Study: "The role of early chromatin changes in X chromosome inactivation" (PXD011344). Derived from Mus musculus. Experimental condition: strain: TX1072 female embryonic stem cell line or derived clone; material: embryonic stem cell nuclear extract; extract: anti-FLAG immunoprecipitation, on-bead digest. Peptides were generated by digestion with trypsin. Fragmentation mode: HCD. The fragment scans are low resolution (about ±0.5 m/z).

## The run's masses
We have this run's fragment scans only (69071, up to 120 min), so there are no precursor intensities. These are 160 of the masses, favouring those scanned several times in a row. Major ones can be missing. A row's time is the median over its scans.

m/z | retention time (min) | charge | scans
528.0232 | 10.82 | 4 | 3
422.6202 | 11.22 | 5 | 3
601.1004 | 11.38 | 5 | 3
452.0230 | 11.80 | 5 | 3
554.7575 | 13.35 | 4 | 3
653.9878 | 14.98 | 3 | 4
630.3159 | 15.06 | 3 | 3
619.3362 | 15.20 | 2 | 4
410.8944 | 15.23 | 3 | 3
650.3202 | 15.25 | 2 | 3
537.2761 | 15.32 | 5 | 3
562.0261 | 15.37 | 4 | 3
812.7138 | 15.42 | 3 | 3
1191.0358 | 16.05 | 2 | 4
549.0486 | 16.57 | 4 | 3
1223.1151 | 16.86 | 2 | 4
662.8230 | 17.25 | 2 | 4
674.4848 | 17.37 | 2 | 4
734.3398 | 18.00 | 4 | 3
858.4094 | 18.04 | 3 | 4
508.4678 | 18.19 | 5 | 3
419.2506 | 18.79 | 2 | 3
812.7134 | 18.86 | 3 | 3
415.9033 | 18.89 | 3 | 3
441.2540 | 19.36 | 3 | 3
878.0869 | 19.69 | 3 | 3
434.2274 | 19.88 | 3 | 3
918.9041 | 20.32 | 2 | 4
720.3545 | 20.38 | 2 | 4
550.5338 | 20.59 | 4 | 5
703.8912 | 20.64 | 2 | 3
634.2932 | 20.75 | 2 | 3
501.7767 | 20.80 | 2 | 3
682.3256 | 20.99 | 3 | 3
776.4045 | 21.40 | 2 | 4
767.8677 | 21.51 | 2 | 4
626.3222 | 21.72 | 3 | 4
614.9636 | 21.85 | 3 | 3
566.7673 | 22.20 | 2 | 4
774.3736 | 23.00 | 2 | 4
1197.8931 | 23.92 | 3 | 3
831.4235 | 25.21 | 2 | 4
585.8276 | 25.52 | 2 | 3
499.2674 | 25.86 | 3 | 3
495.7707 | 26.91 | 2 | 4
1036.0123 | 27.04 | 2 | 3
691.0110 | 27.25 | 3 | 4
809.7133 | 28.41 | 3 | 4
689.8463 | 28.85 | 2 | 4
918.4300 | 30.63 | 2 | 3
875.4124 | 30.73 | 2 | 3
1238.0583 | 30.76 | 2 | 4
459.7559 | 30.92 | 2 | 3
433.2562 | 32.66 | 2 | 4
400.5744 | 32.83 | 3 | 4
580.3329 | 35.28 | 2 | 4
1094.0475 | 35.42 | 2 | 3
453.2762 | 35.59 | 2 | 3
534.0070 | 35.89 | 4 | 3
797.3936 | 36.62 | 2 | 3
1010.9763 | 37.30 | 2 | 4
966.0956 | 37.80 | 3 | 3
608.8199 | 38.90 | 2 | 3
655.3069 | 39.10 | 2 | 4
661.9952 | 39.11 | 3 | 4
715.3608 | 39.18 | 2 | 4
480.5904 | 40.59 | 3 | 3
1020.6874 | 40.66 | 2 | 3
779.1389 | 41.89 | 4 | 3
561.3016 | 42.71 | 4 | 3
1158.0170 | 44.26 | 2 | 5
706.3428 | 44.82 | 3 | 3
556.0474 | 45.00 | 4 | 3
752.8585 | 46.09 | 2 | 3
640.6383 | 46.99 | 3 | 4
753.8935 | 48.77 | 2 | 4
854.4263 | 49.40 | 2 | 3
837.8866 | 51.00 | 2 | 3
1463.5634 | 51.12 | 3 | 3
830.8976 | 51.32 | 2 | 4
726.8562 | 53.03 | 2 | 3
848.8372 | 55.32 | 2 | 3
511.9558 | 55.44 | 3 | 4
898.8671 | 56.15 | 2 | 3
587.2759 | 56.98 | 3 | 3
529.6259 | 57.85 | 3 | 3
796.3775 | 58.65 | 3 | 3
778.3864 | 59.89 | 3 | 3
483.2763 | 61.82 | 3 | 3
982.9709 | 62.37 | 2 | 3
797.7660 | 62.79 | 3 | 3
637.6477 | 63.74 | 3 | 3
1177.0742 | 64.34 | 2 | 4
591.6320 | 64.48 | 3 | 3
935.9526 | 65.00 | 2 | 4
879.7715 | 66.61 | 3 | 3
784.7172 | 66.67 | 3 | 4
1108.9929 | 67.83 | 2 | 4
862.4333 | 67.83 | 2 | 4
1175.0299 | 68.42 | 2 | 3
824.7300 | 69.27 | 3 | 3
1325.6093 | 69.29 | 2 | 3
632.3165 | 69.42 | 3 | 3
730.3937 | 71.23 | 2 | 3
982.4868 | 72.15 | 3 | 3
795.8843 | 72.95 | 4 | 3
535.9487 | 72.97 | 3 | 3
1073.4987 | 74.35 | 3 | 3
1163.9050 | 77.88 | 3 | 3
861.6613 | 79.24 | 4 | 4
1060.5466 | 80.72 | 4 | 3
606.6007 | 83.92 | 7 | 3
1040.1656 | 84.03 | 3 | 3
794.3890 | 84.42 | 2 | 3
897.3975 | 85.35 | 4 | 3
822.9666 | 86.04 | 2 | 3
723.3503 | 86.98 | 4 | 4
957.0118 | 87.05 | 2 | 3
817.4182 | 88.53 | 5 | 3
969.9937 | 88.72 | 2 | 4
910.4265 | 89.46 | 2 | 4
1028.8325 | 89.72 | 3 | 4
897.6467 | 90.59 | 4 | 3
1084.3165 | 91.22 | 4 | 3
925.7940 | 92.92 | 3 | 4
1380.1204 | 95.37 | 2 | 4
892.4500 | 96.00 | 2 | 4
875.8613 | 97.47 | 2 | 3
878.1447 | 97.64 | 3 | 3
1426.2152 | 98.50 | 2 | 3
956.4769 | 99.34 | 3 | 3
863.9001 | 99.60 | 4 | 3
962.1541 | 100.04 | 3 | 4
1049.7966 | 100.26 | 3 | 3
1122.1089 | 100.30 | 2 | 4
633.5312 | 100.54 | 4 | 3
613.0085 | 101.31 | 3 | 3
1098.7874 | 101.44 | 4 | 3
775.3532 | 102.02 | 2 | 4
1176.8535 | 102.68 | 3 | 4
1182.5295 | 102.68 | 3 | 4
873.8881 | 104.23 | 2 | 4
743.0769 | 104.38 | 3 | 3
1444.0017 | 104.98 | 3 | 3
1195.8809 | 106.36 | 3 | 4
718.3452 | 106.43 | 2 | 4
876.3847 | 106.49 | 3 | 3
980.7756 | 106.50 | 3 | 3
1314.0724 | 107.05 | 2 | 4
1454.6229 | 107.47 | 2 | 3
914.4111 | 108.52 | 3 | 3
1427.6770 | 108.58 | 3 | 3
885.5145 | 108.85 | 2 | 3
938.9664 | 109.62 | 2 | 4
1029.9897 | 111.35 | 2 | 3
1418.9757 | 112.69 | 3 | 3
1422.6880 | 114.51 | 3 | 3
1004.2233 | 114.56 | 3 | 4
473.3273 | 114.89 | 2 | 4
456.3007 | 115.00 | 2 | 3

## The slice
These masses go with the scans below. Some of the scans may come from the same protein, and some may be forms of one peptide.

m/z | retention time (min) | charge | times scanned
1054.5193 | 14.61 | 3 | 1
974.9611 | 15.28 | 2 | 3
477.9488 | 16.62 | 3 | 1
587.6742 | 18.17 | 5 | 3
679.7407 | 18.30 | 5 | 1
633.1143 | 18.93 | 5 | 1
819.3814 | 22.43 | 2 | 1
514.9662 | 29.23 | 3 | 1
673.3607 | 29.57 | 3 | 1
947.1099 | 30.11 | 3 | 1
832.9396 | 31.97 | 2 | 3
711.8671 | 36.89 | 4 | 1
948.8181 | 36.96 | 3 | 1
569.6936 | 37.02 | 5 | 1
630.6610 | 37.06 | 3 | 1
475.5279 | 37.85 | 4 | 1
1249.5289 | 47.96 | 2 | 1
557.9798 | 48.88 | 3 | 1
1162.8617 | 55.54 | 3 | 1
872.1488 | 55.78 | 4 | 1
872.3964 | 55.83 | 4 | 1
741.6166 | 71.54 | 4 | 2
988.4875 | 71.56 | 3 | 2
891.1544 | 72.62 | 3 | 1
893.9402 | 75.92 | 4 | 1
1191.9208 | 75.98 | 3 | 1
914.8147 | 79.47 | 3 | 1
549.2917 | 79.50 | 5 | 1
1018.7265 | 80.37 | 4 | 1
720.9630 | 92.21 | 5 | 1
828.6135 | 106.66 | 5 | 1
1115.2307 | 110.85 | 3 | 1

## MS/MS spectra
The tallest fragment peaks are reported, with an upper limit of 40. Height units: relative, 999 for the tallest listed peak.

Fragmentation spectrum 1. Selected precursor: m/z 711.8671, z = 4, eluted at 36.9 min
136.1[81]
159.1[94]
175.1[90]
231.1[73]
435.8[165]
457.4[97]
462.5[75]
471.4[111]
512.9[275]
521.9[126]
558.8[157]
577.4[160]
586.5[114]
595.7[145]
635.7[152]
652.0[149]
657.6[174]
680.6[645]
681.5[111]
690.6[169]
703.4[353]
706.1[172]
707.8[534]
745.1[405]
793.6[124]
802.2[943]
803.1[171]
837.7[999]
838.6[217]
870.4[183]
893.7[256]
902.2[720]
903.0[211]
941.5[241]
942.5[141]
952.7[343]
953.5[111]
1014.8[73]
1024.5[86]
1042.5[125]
Fragment assignments:
175.1 → y1
435.8 → b7++
462.5 → b8-H2O++
471.4 → b8++
521.9 → b9++
558.8 → y15+++
586.5 → b10++
635.7 → y17+++
652.0 → y11++
680.6 → y12++
707.8 → p-H2O++++
745.1 → y13++
802.2 → y14++
837.7 → y15++
870.4 → b7
902.2 → y16++
941.5 → b8
942.5 → b8 isotope
952.7 → y17++
1014.8 → b18++
1024.5 → b9-H2O
1042.5 → b9
Best hit: LQRELDDATEANEGLSREVSTLKNR
Estimated probability: 0.90

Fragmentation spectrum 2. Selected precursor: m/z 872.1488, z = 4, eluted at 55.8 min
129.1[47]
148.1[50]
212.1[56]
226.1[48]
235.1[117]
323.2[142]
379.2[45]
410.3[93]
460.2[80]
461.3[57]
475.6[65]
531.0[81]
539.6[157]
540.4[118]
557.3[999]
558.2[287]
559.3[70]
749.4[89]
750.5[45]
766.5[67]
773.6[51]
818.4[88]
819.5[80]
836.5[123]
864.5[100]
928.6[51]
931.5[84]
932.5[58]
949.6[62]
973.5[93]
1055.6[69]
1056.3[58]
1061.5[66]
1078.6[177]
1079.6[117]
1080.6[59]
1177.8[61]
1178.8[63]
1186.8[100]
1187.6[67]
Fragment assignments:
148.1 → y1
235.1 → y2
379.2 → b3
460.2 → y4
475.6 → b9++
531.0 → b10-H2O++
557.3 → y5
558.2 → y5 isotope
749.4 → b7
750.5 → b7 isotope
773.6 → y14++
818.4 → b8-H2O
836.5 → b8
931.5 → b9-H2O
949.6 → b9
1061.5 → b10-NH3
1078.6 → b10
1079.6 → b10 isotope
1186.8 → b22++
Best hit: QLHIEGASLELSDDDTESKTSDVNDTQPPQSE
Estimated probability: 0.90

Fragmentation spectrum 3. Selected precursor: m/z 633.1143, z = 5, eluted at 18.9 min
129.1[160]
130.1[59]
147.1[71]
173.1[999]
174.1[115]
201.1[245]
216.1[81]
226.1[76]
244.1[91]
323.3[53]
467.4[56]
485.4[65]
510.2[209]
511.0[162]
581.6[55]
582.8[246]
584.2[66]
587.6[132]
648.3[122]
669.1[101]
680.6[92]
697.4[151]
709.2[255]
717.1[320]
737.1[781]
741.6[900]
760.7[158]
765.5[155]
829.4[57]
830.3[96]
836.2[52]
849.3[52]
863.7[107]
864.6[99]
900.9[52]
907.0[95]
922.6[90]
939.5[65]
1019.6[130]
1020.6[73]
Fragment assignments:
129.1 → y1-H2O
147.1 → y1
173.1 → a2
201.1 → b2
467.4 → y4-H2O
485.4 → y4
587.6 → y16+++
697.4 → y6
717.1 → y13++
741.6 → b20-H2O+++
760.7 → y14++
829.4 → y15++
830.3 → y22+++
907.0 → y24+++
922.6 → y8
1019.6 → y9
1020.6 → y9 isotope
Best hit: SLENETLNKEEDCHSPTSKPPKPDQPLK
Estimated probability: 0.98

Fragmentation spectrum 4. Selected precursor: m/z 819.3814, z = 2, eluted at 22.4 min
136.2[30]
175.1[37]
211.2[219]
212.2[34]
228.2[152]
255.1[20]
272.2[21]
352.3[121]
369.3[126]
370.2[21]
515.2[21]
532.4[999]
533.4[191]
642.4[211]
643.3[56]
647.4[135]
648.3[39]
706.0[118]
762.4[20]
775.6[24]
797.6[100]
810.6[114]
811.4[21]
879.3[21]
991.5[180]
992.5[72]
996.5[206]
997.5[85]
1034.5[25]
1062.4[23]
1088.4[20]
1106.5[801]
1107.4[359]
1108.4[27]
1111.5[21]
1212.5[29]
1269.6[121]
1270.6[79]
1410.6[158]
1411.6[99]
Fragment assignments:
136.2 → imm Y
175.1 → y1
211.2 → b2-NH3
228.2 → b2
255.1 → y2-NH3
272.2 → y2
352.3 → y3-NH3
369.3 → y3
370.2 → y3 isotope
515.2 → y4-NH3
532.4 → y4
533.4 → y4 isotope
642.4 → b6
643.3 → b6 isotope
647.4 → y5
706.0 → y12++
762.4 → y6
810.6 → p-H2O++
991.5 → b9
992.5 → b9 isotope
996.5 → y8
997.5 → y8 isotope
1088.4 → b10-H2O
1106.5 → b10
1107.4 → b10 isotope
1111.5 → y9
1212.5 → y10
1269.6 → b11
1270.6 → b11 isotope
1410.6 → y12
1411.6 → y12 isotope
Best hit: ARPTTDSFDDYPPR
Estimated probability: 0.99

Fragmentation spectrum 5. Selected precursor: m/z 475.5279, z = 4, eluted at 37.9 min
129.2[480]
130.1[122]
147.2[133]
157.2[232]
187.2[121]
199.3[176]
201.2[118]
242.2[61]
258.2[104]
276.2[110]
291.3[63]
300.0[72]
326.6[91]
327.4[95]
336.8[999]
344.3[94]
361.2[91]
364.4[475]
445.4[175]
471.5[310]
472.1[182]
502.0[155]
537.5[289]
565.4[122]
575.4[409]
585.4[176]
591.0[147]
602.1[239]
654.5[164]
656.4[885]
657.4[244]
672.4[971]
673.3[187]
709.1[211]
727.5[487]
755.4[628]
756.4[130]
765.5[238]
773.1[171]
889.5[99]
Fragment assignments:
129.2 → y1-H2O
147.2 → y1
242.2 → b2
258.2 → y2-H2O
276.2 → y2
445.4 → y7++
502.0 → y8++
537.5 → y9++
602.1 → y10++
656.4 → y5-H2O
657.4 → y5-H2O isotope
709.1 → y12++
773.1 → y13++
889.5 → y7
Best hit: KLLKDVEALSQRLEEK
Estimated probability: 0.99

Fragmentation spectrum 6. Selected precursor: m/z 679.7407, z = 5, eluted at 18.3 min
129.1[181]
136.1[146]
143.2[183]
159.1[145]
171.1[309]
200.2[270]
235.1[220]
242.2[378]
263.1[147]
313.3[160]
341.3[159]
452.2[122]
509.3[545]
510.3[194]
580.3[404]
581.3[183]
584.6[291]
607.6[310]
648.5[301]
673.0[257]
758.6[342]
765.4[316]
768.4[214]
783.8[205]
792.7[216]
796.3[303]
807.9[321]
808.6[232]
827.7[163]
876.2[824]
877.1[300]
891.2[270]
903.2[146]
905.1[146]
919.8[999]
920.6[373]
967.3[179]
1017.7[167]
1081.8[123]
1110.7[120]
Fragment assignments:
143.2 → a2
171.1 → b2
235.1 → b5++
242.2 → b3
313.3 → a4
341.3 → b4
452.2 → y4
509.3 → y5
510.3 → y5 isotope
580.3 → y6
581.3 → y6 isotope
758.6 → b22+++
765.4 → y8
Best hit: VAAVQPPEEGPSRKDGNKVDVVGATQGQAGSCSR
Estimated probability: 0.90

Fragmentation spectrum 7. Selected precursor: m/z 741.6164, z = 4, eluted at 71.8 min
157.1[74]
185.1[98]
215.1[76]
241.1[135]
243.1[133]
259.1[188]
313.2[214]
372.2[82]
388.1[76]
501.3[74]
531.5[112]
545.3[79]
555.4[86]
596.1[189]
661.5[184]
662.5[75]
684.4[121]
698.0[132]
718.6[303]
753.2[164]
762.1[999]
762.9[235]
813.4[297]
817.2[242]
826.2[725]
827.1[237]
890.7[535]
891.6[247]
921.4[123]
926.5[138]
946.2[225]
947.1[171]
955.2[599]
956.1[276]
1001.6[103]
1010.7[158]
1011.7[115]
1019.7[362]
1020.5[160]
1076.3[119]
Fragment assignments:
157.1 → a2
185.1 → b2
313.2 → b3
531.5 → y8++
555.4 → b5
596.1 → y9++
661.5 → y10++
684.4 → b6
718.6 → y11++
762.1 → y12++
813.4 → b7
826.2 → y13++
890.7 → y14++
926.5 → b8
955.2 → y15++
1019.7 → y16++
1076.3 → y17++
Best hit: IAQLEEELEEEQSNMELLNDRFRK
Estimated probability: 0.99

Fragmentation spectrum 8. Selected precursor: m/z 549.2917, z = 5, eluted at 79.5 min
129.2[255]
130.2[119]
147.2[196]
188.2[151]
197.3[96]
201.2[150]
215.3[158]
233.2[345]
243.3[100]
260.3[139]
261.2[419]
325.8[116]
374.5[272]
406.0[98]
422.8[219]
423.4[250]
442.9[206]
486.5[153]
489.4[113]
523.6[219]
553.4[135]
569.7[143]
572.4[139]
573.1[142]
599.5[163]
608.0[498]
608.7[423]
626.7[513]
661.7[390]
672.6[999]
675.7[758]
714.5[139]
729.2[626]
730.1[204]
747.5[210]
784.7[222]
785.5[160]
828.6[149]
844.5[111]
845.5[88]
Fragment assignments:
129.2 → y1-H2O
147.2 → y1
233.2 → a2
243.3 → y2-NH3 or b2-H2O
260.3 → y2
261.2 → b2
423.4 → b7++
486.5 → y13+++
489.4 → b4
572.4 → y10++
608.0 → y11++
672.6 → y12++
714.5 → y19+++ or b19+++
729.2 → y13++
Best hit: MEIDLKDLEAQIEAANKARDEVIK
Estimated probability: 0.99

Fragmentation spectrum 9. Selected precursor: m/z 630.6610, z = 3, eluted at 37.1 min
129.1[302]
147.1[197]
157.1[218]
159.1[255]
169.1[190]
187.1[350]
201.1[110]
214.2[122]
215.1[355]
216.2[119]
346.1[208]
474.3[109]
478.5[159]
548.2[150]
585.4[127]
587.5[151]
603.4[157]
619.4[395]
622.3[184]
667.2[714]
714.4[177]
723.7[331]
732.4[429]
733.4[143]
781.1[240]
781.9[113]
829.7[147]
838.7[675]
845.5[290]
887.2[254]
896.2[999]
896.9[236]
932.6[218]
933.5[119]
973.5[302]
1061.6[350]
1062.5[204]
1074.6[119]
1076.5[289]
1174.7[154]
Fragment assignments:
129.1 → y1-H2O
147.1 → y1
187.1 → a2
215.1 → b2
474.3 → y4
585.4 → y5-H2O
603.4 → y5
667.2 → y12++
714.4 → y6-H2O or y13-H2O++
723.7 → y13++
732.4 → y6
733.4 → y6 isotope
781.1 → y14++
829.7 → y15-H2O++
838.7 → y15++
845.5 → y7
887.2 → y16-H2O++
896.2 → y16++
932.6 → y8
933.5 → y8 isotope
1061.6 → y9
1062.5 → y9 isotope
1174.7 → y10
Best hit: VDDDLGTIESLEEAKKK
Estimated probability: 0.99

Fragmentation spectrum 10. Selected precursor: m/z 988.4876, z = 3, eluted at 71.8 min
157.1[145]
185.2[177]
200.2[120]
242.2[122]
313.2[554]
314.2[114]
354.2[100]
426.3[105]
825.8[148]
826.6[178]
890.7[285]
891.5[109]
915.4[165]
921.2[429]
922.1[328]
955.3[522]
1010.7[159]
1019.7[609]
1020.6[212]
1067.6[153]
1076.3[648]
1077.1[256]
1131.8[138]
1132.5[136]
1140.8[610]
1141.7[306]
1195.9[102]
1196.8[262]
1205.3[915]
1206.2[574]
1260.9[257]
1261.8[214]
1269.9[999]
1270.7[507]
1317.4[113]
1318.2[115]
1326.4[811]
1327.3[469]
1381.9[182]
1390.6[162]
Same neutral mass as scan 7, in a different charge state and at about the same time. Recurring here: scan 7's b2, b3, y13++, y14++, y15++, y16++ and y17++.
Fragment assignments:
157.1 → a2 or b3++
185.2 → b2
313.2 → b3
426.3 → b4
825.8 → y13++
890.7 → y14++
955.3 → y15++
1010.7 → y16-H2O++
1019.7 → y16++
1076.3 → y17++
1131.8 → y18-H2O++
1140.8 → y18++
1205.3 → y19++
1260.9 → y20-H2O++ or y20-NH3++
1269.9 → y20++
1326.4 → y21++
1390.6 → y22++
Best hit: IAQLEEELEEEQSNMELLNDRFRK
Estimated probability: 0.90

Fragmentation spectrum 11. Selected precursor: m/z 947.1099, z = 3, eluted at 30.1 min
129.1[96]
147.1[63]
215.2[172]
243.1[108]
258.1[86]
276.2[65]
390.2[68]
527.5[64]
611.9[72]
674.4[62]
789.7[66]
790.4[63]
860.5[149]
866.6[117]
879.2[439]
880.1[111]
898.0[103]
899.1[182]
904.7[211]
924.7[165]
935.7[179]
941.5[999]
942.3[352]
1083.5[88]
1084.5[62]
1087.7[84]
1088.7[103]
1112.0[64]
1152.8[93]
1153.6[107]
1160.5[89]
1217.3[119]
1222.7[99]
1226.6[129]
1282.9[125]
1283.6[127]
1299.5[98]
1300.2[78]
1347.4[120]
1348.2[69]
Fragment assignments:
129.1 → y1-H2O
147.1 → y1
215.2 → a2
243.1 → b2
258.1 → y2-H2O
276.2 → y2
866.6 → y20+++
879.2 → b14++
924.7 → y14++
941.5 → p-H2O+++
1083.5 → y8
1084.5 → y8 isotope
1088.7 → b17++
1152.8 → b18++
1217.3 → b19++
1282.9 → b20++
1299.5 → y20++
Best hit: EIFMQVEDERRHADQYKEQMEK
Estimated probability: 0.90

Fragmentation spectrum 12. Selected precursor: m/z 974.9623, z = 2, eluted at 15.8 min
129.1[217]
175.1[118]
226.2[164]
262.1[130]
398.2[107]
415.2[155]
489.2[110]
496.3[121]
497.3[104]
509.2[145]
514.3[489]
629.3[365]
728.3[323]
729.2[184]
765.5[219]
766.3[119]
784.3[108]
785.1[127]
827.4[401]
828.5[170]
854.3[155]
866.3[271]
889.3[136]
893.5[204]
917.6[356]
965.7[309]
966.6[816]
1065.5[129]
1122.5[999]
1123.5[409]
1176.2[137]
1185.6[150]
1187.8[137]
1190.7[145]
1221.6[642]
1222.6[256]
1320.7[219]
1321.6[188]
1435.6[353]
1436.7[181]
Fragment assignments:
175.1 → y1
262.1 → y2
398.2 → b4-NH3
415.2 → b4
496.3 → b5-H2O
509.2 → y5
514.3 → b5
629.3 → b6
728.3 → b7
729.2 → b7 isotope
765.5 → y8
766.3 → y8 isotope
827.4 → b8
828.5 → b8 isotope
889.3 → y18++
893.5 → y9
917.6 → y19++
965.7 → p-H2O++
1065.5 → y11
1122.5 → y12
1123.5 → y12 isotope
1221.6 → y13
1222.6 → y13 isotope
1320.7 → y14
1321.6 → y14 isotope
1435.6 → y15
1436.7 → y15 isotope
Best hit: DGNKVDVVGATQGQAGSCSR
Estimated probability: 0.99

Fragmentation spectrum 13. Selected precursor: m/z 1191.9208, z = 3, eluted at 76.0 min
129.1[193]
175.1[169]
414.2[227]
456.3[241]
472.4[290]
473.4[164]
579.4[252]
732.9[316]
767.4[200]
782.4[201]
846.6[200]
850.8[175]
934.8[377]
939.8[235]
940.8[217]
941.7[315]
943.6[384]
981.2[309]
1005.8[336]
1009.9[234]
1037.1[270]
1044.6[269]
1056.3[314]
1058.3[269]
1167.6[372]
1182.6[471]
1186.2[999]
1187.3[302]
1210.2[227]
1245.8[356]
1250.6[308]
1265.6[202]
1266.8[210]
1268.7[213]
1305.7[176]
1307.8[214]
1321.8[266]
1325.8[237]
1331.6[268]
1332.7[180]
Fragment assignments:
175.1 → y1
456.3 → y4
732.9 → b13++
767.4 → a7
782.4 → b14++
850.8 → b15++
981.2 → b17++
1005.8 → y18++
1009.9 → b18++
1058.3 → y28+++
1210.2 → b22++
1265.6 → b11
1266.8 → b23++
1268.7 → y23++
Best hit: ALDTTRHELPMQAVHMEGSGQELLDDLEPALR via the M+1 peak
Estimated probability: 0.90

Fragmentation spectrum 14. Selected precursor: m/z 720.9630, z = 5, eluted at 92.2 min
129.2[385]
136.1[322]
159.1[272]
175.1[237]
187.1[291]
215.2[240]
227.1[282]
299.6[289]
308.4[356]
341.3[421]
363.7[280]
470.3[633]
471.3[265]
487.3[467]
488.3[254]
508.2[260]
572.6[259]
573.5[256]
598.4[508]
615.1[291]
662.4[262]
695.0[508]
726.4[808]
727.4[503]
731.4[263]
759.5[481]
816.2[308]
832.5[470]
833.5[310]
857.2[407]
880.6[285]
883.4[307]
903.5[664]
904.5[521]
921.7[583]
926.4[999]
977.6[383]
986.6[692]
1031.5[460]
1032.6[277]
Fragment assignments:
129.2 → a1
175.1 → y1
299.6 → b5++
341.3 → b3
363.7 → b6++
470.3 → b4
471.3 → b4 isotope
487.3 → y4
598.4 → b5
662.4 → y17-H2O+++ or y17-NH3+++
695.0 → y12++
726.4 → b6
731.4 → y6
759.5 → y13++
832.5 → y7
833.5 → y7 isotope
857.2 → b14++
880.6 → y15++
883.4 → y22+++
903.5 → y8
921.7 → b15++
926.4 → y23+++
1031.5 → y9
1032.6 → y9 isotope
Best hit: RALEQQVEEMRTQLEELEDELQATEDAKLR
Estimated probability: 0.99

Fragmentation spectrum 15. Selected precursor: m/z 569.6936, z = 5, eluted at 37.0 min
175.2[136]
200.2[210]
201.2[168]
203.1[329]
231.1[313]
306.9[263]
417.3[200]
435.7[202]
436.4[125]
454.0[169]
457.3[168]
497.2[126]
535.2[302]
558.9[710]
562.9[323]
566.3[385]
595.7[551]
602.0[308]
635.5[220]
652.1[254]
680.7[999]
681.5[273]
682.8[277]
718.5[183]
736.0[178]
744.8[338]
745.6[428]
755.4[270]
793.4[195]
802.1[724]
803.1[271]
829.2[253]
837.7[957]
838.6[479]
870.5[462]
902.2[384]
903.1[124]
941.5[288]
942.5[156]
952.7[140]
Same neutral mass as scan 1, at another charge and at about the same time. The peaks in common include that scan's y12++, y13++, y14++, y15++, y15+++, y16++, y17++ and y17+++.
Fragment assignments:
175.2 → y1
417.3 → y3
435.7 → b7++
454.0 → y12+++
497.2 → y13+++
535.2 → y14+++
558.9 → y15+++
566.3 → p-H2O^5
602.0 → y16+++
635.5 → y17+++
652.1 → y11++
680.7 → y12++
718.5 → y6
736.0 → y20+++ or y13-H2O++
744.8 → y13++
755.4 → b6
802.1 → y14++
837.7 → y15++
870.5 → b7
902.2 → y16++
941.5 → b8
942.5 → b8 isotope
952.7 → y17++
Best hit: LQRELDDATEANEGLSREVSTLKNR
Estimated probability: 0.99

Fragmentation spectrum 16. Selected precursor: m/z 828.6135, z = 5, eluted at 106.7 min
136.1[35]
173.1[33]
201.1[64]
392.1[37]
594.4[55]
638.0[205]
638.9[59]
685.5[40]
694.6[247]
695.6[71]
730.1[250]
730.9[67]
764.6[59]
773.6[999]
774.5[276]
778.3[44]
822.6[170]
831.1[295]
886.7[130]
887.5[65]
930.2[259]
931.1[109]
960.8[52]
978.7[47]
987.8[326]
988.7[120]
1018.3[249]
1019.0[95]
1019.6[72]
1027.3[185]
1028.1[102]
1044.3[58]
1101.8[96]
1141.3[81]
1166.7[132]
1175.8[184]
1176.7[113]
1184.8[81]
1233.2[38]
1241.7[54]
Fragment assignments:
136.1 → imm Y
594.4 → y10++
638.0 → y11++
694.6 → y12++
730.1 → y13++
773.6 → y14++
778.3 → b7-H2O
886.7 → y16++
930.2 → y17++
987.8 → y18++
1018.3 → b18-H2O++
1019.6 → b9-H2O
1027.3 → b18++
1044.3 → y19++
1101.8 → y20++
1141.3 → b20++
1175.8 → b32+++ or b21-H2O++
1184.8 → b21++
1241.7 → b11
Best hit: EPSNPDRLKGFGYAEFEDLDSLLSALSLNEESLGNRR
Estimated probability: 0.90

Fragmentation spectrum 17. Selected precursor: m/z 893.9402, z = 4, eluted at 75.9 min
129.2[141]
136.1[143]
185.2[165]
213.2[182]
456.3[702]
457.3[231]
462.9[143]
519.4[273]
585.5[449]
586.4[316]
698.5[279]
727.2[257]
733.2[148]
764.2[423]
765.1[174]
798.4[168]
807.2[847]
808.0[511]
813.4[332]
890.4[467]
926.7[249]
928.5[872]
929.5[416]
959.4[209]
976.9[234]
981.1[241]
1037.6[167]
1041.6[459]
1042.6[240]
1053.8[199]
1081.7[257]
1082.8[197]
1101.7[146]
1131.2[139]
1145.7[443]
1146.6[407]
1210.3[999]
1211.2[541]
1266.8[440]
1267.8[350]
Fragment assignments:
185.2 → b2
456.3 → y4
457.3 → y4 isotope
462.9 → b8++
519.4 → b9++
585.5 → y5
698.5 → y6
733.2 → b13++
807.2 → b22+++ or y15++
813.4 → y7
928.5 → y8
929.5 → y8 isotope
959.4 → b26+++
981.1 → b17++
1037.6 → b9
1041.6 → y9
1042.6 → y9 isotope
1081.7 → b20++ or y20-H2O++
1145.7 → b21++
1210.3 → b22++
1266.8 → b23++
Best hit: ALDTTRHELPMQAVHMEGSGQELLDDLEPALR
Estimated probability: 0.99

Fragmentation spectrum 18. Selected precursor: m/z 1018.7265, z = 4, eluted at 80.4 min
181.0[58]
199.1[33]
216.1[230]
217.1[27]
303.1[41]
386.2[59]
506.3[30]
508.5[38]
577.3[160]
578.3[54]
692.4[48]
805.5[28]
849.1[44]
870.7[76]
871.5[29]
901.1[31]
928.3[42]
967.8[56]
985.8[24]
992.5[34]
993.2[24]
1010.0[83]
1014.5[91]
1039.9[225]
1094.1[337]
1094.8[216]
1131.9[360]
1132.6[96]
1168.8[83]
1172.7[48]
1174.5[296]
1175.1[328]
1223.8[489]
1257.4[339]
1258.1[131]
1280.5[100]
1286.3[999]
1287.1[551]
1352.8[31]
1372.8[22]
Fragment assignments: no ion series assigned
Best hit: unidentified

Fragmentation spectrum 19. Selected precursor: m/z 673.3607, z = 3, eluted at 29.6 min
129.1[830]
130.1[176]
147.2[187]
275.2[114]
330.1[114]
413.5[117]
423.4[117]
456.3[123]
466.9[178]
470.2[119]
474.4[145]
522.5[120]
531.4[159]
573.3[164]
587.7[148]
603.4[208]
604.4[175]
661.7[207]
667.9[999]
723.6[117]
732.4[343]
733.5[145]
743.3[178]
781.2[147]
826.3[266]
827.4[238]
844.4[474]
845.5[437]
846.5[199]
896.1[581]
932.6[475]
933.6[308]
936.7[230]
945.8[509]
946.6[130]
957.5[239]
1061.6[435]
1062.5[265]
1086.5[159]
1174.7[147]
Relative to scan 9, this peptide measures about 128.10 Da heavier. The peaks in common include scan 9's y5, y6, y8, y9, y10, y13++, y14++ and y16++.
Fragment assignments:
129.1 → y1-H2O
147.2 → y1
275.2 → y2
423.4 → y7++
456.3 → y4-H2O
466.9 → y8++
470.2 → b9-H2O++
474.4 → y4
522.5 → y9-H2O++
531.4 → y9++
573.3 → b5
587.7 → b11++ or y10++
603.4 → y5
723.6 → y13++
732.4 → y6
733.5 → y6 isotope
743.3 → b7
781.2 → y14++
826.3 → b8-H2O
844.4 → b8
896.1 → y16++
932.6 → y8
933.6 → y8 isotope
936.7 → b17++ or y17-H2O++
945.8 → y17++
957.5 → b9
1061.6 → y9
1062.5 → y9 isotope
1086.5 → b10
1174.7 → y10
Best hit: KVDDDLGTIESLEEAKKK
Estimated probability: 0.99

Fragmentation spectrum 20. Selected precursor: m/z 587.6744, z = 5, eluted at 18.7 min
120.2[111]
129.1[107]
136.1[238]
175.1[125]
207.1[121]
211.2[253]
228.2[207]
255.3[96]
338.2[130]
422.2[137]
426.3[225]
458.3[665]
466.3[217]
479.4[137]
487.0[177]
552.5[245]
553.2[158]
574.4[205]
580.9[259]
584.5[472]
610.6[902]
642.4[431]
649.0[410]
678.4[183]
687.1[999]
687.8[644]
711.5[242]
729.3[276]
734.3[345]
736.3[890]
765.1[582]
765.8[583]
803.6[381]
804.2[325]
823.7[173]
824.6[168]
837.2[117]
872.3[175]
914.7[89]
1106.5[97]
Compared with scan 4, this peptide measures about 1296.59 Da heavier. Shared peaks include scan 4's b2, b6, b10 and y1.
Fragment assignments:
120.2 → imm F
136.1 → imm Y
175.1 → y1
211.2 → b2-NH3
228.2 → b2
338.2 → y2
426.3 → b4
466.3 → y3
610.6 → y15+++
642.4 → b6
649.0 → y16+++
687.1 → y17+++
729.3 → b7
736.3 → y12++ or y18+++
765.1 → y19+++
803.6 → y20+++
837.2 → y21+++
1106.5 → b10
Best hit: ARPTTDSFDDYPPRRGDDSFGDKYR
Estimated probability: 0.99

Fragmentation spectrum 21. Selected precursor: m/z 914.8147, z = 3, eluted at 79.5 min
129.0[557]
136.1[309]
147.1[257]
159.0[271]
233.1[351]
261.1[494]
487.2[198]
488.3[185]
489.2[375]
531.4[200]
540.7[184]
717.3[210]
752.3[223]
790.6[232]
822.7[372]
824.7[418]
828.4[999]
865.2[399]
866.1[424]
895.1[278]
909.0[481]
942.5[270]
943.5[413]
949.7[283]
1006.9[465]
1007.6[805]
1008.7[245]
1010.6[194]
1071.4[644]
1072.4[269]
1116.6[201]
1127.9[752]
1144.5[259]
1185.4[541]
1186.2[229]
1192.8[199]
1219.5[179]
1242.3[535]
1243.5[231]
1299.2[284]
The same neutral mass as scan 8, at another charge and at about the same time. Shared peaks include that scan's b2, b4 and y1.
Fragment assignments:
129.0 → y1-H2O
147.1 → y1
233.1 → a2
261.1 → b2
489.2 → b4
752.3 → y20+++
790.6 → y21+++
866.1 → b23+++
909.0 → p-H2O+++
949.7 → y17++
1006.9 → y18++
1071.4 → y19++
1127.9 → y20++ or b20++
1185.4 → y21++
1192.8 → b21++
Best hit: MEIDLKDLEAQIEAANKARDEVIK
Estimated probability: 0.99

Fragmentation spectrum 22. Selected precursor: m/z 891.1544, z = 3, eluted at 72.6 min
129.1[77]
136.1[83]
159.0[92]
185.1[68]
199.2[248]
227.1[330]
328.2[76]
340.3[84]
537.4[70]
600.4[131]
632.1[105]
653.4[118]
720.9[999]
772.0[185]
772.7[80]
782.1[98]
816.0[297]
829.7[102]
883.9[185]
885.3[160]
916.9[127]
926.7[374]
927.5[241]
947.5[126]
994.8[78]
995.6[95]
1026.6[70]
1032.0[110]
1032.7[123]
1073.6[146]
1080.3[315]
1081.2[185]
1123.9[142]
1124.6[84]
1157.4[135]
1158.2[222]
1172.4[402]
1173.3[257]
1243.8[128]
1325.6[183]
Fragment assignments: no ion series assigned
Best hit: unassigned

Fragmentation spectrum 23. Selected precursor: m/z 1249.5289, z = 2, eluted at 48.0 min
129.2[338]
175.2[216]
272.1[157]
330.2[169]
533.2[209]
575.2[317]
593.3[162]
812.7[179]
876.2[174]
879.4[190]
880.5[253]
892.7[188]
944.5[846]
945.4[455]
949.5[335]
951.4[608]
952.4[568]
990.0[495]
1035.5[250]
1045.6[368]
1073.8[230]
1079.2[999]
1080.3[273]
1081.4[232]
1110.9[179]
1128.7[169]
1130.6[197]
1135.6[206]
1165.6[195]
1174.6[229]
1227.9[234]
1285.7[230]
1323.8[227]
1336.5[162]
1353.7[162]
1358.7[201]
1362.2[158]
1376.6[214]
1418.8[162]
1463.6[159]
Fragment assignments:
129.2 → y1-H2O
533.2 → y5
575.2 → b6-H2O
593.3 → b6
944.5 → y9
945.4 → y9 isotope
1035.5 → b10
1045.6 → y10
1358.7 → y13-H2O
1376.6 → y13
1463.6 → y14
Best hit: STDCSVLDDVSESDTPGEQSQNGK
Estimated probability: 0.90

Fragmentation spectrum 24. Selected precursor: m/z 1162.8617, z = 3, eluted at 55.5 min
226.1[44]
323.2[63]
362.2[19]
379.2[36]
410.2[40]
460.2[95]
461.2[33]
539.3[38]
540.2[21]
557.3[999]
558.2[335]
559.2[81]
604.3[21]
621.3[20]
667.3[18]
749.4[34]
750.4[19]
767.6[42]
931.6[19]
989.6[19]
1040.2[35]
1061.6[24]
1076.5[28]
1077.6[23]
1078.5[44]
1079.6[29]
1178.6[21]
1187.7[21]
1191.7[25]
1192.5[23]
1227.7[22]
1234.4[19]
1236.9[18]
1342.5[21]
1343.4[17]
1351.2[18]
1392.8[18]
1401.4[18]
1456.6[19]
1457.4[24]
Fragment assignments:
379.2 → b3
460.2 → y4
461.2 → y4 isotope
539.3 → y5-H2O
557.3 → y5
558.2 → y5 isotope
604.3 → b5-NH3
621.3 → b5
749.4 → b7
750.4 → b7 isotope
1061.6 → b10-NH3
1078.5 → b10
1079.6 → b10 isotope
1191.7 → b11
1192.5 → b11 isotope
Best hit: QLHIEGASLELSDDDTESKTSDVNDTQPPQSE via the M+1 peak
Estimated probability: 0.80
Other contenders: QLHIEGASLELSDDDTESKTSDVN(deam)DTQPPQSE, 0.05
The extra dalton could be deamidation or an isotope peak.

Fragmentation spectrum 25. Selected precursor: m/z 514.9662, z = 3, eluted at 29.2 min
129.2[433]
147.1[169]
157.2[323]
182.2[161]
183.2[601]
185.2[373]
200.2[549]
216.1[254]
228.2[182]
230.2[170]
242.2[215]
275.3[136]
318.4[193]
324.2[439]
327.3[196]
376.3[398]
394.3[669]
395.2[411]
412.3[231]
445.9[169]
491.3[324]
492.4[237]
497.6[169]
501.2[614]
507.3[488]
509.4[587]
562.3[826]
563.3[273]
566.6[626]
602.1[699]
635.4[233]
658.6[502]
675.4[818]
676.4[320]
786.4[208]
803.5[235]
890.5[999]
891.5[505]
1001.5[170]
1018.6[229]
Fragment assignments:
129.2 → y1-H2O
147.1 → y1
200.2 → a2
228.2 → b2
275.3 → y2
324.2 → b3-NH3
327.3 → b6++
376.3 → y3
394.3 → b4-H2O
412.3 → b4
445.9 → y8++
491.3 → y4
507.3 → b5-H2O
562.3 → y5
563.3 → y5 isotope
566.6 → y10++
602.1 → y11++
658.6 → y12++
675.4 → y6
676.4 → y6 isotope
786.4 → y7-NH3
803.5 → y7
890.5 → y8
891.5 → y8 isotope
1001.5 → y9-NH3
1018.6 → y9
Best hit: QVLALQSQLADTKK
Estimated probability: 0.99

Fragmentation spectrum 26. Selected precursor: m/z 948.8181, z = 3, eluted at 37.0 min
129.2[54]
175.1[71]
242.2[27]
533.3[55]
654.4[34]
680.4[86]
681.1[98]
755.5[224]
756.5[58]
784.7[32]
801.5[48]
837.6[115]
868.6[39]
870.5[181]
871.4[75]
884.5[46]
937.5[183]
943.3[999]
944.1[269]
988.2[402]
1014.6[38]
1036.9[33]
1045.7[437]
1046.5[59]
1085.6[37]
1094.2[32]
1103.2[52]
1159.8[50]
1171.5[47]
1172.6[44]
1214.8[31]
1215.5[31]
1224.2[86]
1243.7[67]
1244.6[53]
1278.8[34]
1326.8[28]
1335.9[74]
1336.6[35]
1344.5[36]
The same neutral mass as scan 15, at another charge and at about the same time. Shared peaks include scan 15's b6, b7, y1, y12++ and y15++.
Fragment assignments:
175.1 → y1
242.2 → b2
680.4 → y12++
755.5 → b6
756.5 → b6 isotope
837.6 → y15++
868.6 → y23+++
870.5 → b7
871.4 → b7 isotope
988.2 → y18++
1045.7 → y19++
1085.6 → y9-NH3
1094.2 → y20-H2O++
1103.2 → y20++
1159.8 → y21++
1171.5 → b10
1224.2 → y22++
1278.8 → b23++
1326.8 → b24-H2O++
1335.9 → b24++
Best hit: LQRELDDATEANEGLSREVSTLKNR
Estimated probability: 0.99

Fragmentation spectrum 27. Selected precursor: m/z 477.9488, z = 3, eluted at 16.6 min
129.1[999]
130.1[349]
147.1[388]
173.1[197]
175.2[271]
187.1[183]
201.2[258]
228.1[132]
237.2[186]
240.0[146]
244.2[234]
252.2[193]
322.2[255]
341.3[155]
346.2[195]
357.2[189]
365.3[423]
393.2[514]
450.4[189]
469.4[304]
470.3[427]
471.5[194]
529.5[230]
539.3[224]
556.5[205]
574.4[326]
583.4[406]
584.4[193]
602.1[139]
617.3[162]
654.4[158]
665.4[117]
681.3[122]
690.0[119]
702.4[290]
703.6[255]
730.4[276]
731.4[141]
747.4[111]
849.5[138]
Fragment assignments:
129.1 → a1 or y1-H2O
147.1 → y1
201.2 → y2-NH3
228.1 → b2
346.2 → y3
357.2 → b3
470.3 → b4
529.5 → y9-H2O++
574.4 → y5
583.4 → b5
584.4 → b5 isotope
702.4 → y6
730.4 → b6
731.4 → b6 isotope
849.5 → y7
Best hit: RAELLFKEVQAK
Estimated probability: 0.99

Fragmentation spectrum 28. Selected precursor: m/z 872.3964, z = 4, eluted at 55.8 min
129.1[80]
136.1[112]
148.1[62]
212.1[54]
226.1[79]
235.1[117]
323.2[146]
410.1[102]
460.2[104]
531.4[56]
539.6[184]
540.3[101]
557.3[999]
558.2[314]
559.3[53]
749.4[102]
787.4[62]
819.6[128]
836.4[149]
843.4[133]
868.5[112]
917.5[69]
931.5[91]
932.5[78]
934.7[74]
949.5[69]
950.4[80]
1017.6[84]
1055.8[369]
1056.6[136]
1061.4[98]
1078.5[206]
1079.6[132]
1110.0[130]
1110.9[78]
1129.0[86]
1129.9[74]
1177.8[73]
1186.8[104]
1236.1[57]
Fragment assignments:
148.1 → y1
235.1 → y2
460.2 → y4
557.3 → y5
558.2 → y5 isotope
749.4 → b7
836.4 → b8
931.5 → b9-H2O
934.7 → b26+++
949.5 → b9
1061.4 → b10-NH3
1078.5 → b10
1079.6 → b10 isotope
1129.0 → b21++
1186.8 → b22++
1236.1 → b23++
Best hit: QLHIEGASLELSDDDTESKTSDVNDTQPPQSE via the M+1 peak
Estimated probability: 0.40
Other contenders: QLHIEGASLELSDDDTESKTSDVNDTQ(deam)PPQSE, 0.25; QLHIEGASLELSDDDTESKTSDVN(deam)DTQPPQSE, 0.20

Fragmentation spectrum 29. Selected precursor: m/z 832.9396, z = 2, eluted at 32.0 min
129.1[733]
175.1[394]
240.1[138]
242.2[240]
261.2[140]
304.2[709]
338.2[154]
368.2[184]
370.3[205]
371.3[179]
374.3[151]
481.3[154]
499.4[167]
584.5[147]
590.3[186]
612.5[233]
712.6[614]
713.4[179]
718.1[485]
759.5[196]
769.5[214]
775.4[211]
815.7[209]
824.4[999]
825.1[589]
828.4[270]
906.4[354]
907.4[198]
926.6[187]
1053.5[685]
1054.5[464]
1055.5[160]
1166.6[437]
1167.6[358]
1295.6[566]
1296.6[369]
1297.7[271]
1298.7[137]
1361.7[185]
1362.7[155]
Fragment assignments:
175.1 → y1
242.2 → b2
304.2 → y2
370.3 → b3
481.3 → b4-H2O
499.4 → b4
584.5 → a5
612.5 → b5
712.6 → y11++
759.5 → b6
775.4 → y6
824.4 → p-H2O++
906.4 → y7
907.4 → y7 isotope
1053.5 → y8
1054.5 → y8 isotope
1166.6 → y9
1167.6 → y9 isotope
1295.6 → y10
1296.6 → y10 isotope
1361.7 → b11
1362.7 → b11 isotope
Best hit: KLKEIFMQVEDER
Estimated probability: 0.99

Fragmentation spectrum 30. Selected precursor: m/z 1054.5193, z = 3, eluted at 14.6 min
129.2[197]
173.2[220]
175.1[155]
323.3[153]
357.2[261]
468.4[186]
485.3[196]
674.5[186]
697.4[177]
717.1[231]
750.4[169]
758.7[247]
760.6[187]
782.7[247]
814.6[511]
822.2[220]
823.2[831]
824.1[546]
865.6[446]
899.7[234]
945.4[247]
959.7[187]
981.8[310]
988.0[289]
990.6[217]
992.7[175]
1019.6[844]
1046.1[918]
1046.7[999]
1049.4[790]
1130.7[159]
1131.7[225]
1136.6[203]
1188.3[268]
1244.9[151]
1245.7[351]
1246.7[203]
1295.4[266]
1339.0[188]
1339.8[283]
The same neutral mass as scan 3, at another charge, but 4 min earlier. Recurring here: that scan's y4, y6, y9, y13++ and y14++.
Fragment assignments:
129.2 → y1-H2O
173.2 → a2
357.2 → y3
468.4 → y4-NH3
485.3 → y4
674.5 → b6
697.4 → y6
717.1 → y13++
760.6 → y14++
822.2 → b14++
865.6 → b15++
988.0 → y26+++
1019.6 → y9
1130.7 → y10-NH3 or a10
1188.3 → y21++
1244.9 → y22++
1295.4 → y23++
1339.0 → b24++
Best hit: SLENETLNKEEDCHSPTSKPPKPDQPLK
Estimated probability: 0.90

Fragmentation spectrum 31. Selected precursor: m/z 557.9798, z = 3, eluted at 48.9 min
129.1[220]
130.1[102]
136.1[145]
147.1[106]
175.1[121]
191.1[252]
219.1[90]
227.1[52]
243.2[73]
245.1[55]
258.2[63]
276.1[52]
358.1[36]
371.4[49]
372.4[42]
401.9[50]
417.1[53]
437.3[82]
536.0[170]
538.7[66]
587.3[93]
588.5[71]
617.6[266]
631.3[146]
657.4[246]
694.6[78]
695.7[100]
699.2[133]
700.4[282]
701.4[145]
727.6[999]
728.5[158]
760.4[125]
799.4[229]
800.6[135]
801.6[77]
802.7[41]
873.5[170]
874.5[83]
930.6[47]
Fragment assignments:
129.1 → y1-H2O
147.1 → y1
258.2 → y2-NH3
437.3 → y7++
587.3 → b5
631.3 → y5
699.2 → b12++
700.4 → b6
701.4 → b6 isotope
760.4 → y6
799.4 → b7
800.6 → b7 isotope
873.5 → y7
874.5 → y7 isotope
Best hit: DRDISLVIEDLKQK
Estimated probability: 0.99

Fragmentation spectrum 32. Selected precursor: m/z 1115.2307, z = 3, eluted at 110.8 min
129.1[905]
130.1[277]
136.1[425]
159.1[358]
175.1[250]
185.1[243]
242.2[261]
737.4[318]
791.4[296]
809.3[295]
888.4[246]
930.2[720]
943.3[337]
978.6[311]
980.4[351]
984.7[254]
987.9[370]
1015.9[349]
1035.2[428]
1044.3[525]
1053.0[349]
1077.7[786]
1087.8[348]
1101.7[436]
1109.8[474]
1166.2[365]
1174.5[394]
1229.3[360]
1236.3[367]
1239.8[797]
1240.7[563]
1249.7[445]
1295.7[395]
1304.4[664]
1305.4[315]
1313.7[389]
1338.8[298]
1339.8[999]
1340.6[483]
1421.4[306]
Relative to scan 16, the neutral mass is about 795.36 Da lighter. Shared peaks include that scan's y17++, y18++, y19++ and y20++.
Fragment assignments:
136.1 → imm Y
175.1 → y1
242.2 → b2
737.4 → b7
930.2 → y17++
943.3 → b17++
987.9 → y18++
1015.9 → y27+++
1044.3 → y19++
1077.7 → y29+++
1101.7 → y20++
1166.2 → y21++
1239.8 → y22++
1304.4 → y23++
1339.8 → y24++
1421.4 → y25++
Best hit: LKGFGYAEFEDLDSLLSALSLNEESLGNRR
Estimated probability: 0.90

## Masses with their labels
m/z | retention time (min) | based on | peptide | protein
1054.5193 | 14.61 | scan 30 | SLENETLNKEEDCHSPTSKPPKPDQPLK | Eif4b
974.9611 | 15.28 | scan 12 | DGNKVDVVGATQGQAGSCSR | Eif4b
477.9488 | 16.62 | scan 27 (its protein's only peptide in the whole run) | RAELLFKEVQAK | Morc1 (rests on one peptide)
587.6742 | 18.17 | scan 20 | ARPTTDSFDDYPPRRGDDSFGDKYR | Eif4b
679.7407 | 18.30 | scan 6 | VAAVQPPEEGPSRKDGNKVDVVGATQGQAGSCSR | Eif4b
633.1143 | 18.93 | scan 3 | SLENETLNKEEDCHSPTSKPPKPDQPLK | Eif4b
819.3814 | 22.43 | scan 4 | ARPTTDSFDDYPPR | Eif4b
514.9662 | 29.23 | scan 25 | QVLALQSQLADTKK | Myh10
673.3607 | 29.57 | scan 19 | KVDDDLGTIESLEEAKKK | Myh10
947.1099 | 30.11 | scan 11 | EIFMQVEDERRHADQYKEQMEK | Myh10
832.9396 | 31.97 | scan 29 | KLKEIFMQVEDER | Myh10
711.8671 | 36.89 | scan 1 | LQRELDDATEANEGLSREVSTLKNR | Myh10
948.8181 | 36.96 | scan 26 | LQRELDDATEANEGLSREVSTLKNR | Myh10
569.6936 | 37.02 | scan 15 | LQRELDDATEANEGLSREVSTLKNR | Myh10
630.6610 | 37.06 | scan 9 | VDDDLGTIESLEEAKKK | Myh10
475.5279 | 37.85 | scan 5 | KLLKDVEALSQRLEEK | Myh10
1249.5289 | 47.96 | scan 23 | STDCSVLDDVSESDTPGEQSQNGK | Tet2
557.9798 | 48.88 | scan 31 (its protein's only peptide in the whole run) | DRDISLVIEDLKQK | Haus1 (rests on one peptide)
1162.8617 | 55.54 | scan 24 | QLHIEGASLELSDDDTESKTSDVNDTQPPQSE via the M+1 peak (uncertain) | Myh10
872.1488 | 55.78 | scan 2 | QLHIEGASLELSDDDTESKTSDVNDTQPPQSE | Myh10
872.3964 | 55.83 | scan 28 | QLHIEGASLELSDDDTESKTSDVNDTQPPQSE via the M+1 peak (modification uncertain) | Myh10
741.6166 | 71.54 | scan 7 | IAQLEEELEEEQSNMELLNDRFRK | Myh10
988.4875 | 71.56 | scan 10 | IAQLEEELEEEQSNMELLNDRFRK | Myh10
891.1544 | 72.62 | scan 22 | unknown | -
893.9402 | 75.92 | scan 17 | ALDTTRHELPMQAVHMEGSGQELLDDLEPALR | Haus8
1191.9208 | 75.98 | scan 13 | ALDTTRHELPMQAVHMEGSGQELLDDLEPALR via the M+1 peak | Haus8
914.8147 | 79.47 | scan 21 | MEIDLKDLEAQIEAANKARDEVIK | Myh10
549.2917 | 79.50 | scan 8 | MEIDLKDLEAQIEAANKARDEVIK | Myh10
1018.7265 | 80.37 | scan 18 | unknown | -
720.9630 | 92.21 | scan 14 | RALEQQVEEMRTQLEELEDELQATEDAKLR | Myh10
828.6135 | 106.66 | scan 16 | EPSNPDRLKGFGYAEFEDLDSLLSALSLNEESLGNRR | Eif4b
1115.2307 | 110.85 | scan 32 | LKGFGYAEFEDLDSLLSALSLNEESLGNRR | Eif4b

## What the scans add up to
- Scans 1, 2, 5, 7, 8, 9, 10, 11, 14, 15, 19, 21, 24, 25, 26, 28 and 29: 11 peptides of Myosin-10 (Myh10, Q61879). These scans cover residues 1365-1411, 1535-1564, 1622-1645, 1738-1761, 1850-1874, 1903-1927 and 1945-1976 of its 1976 residues.
- Scans 3, 4, 6, 12, 16, 20, 30 and 32: 7 peptides of Eukaryotic translation initiation factor 4B (Eif4b, Q8BGD9). These scans cover residues 129-165, 201-225, 445-472 and 512-545 of its 611 residues.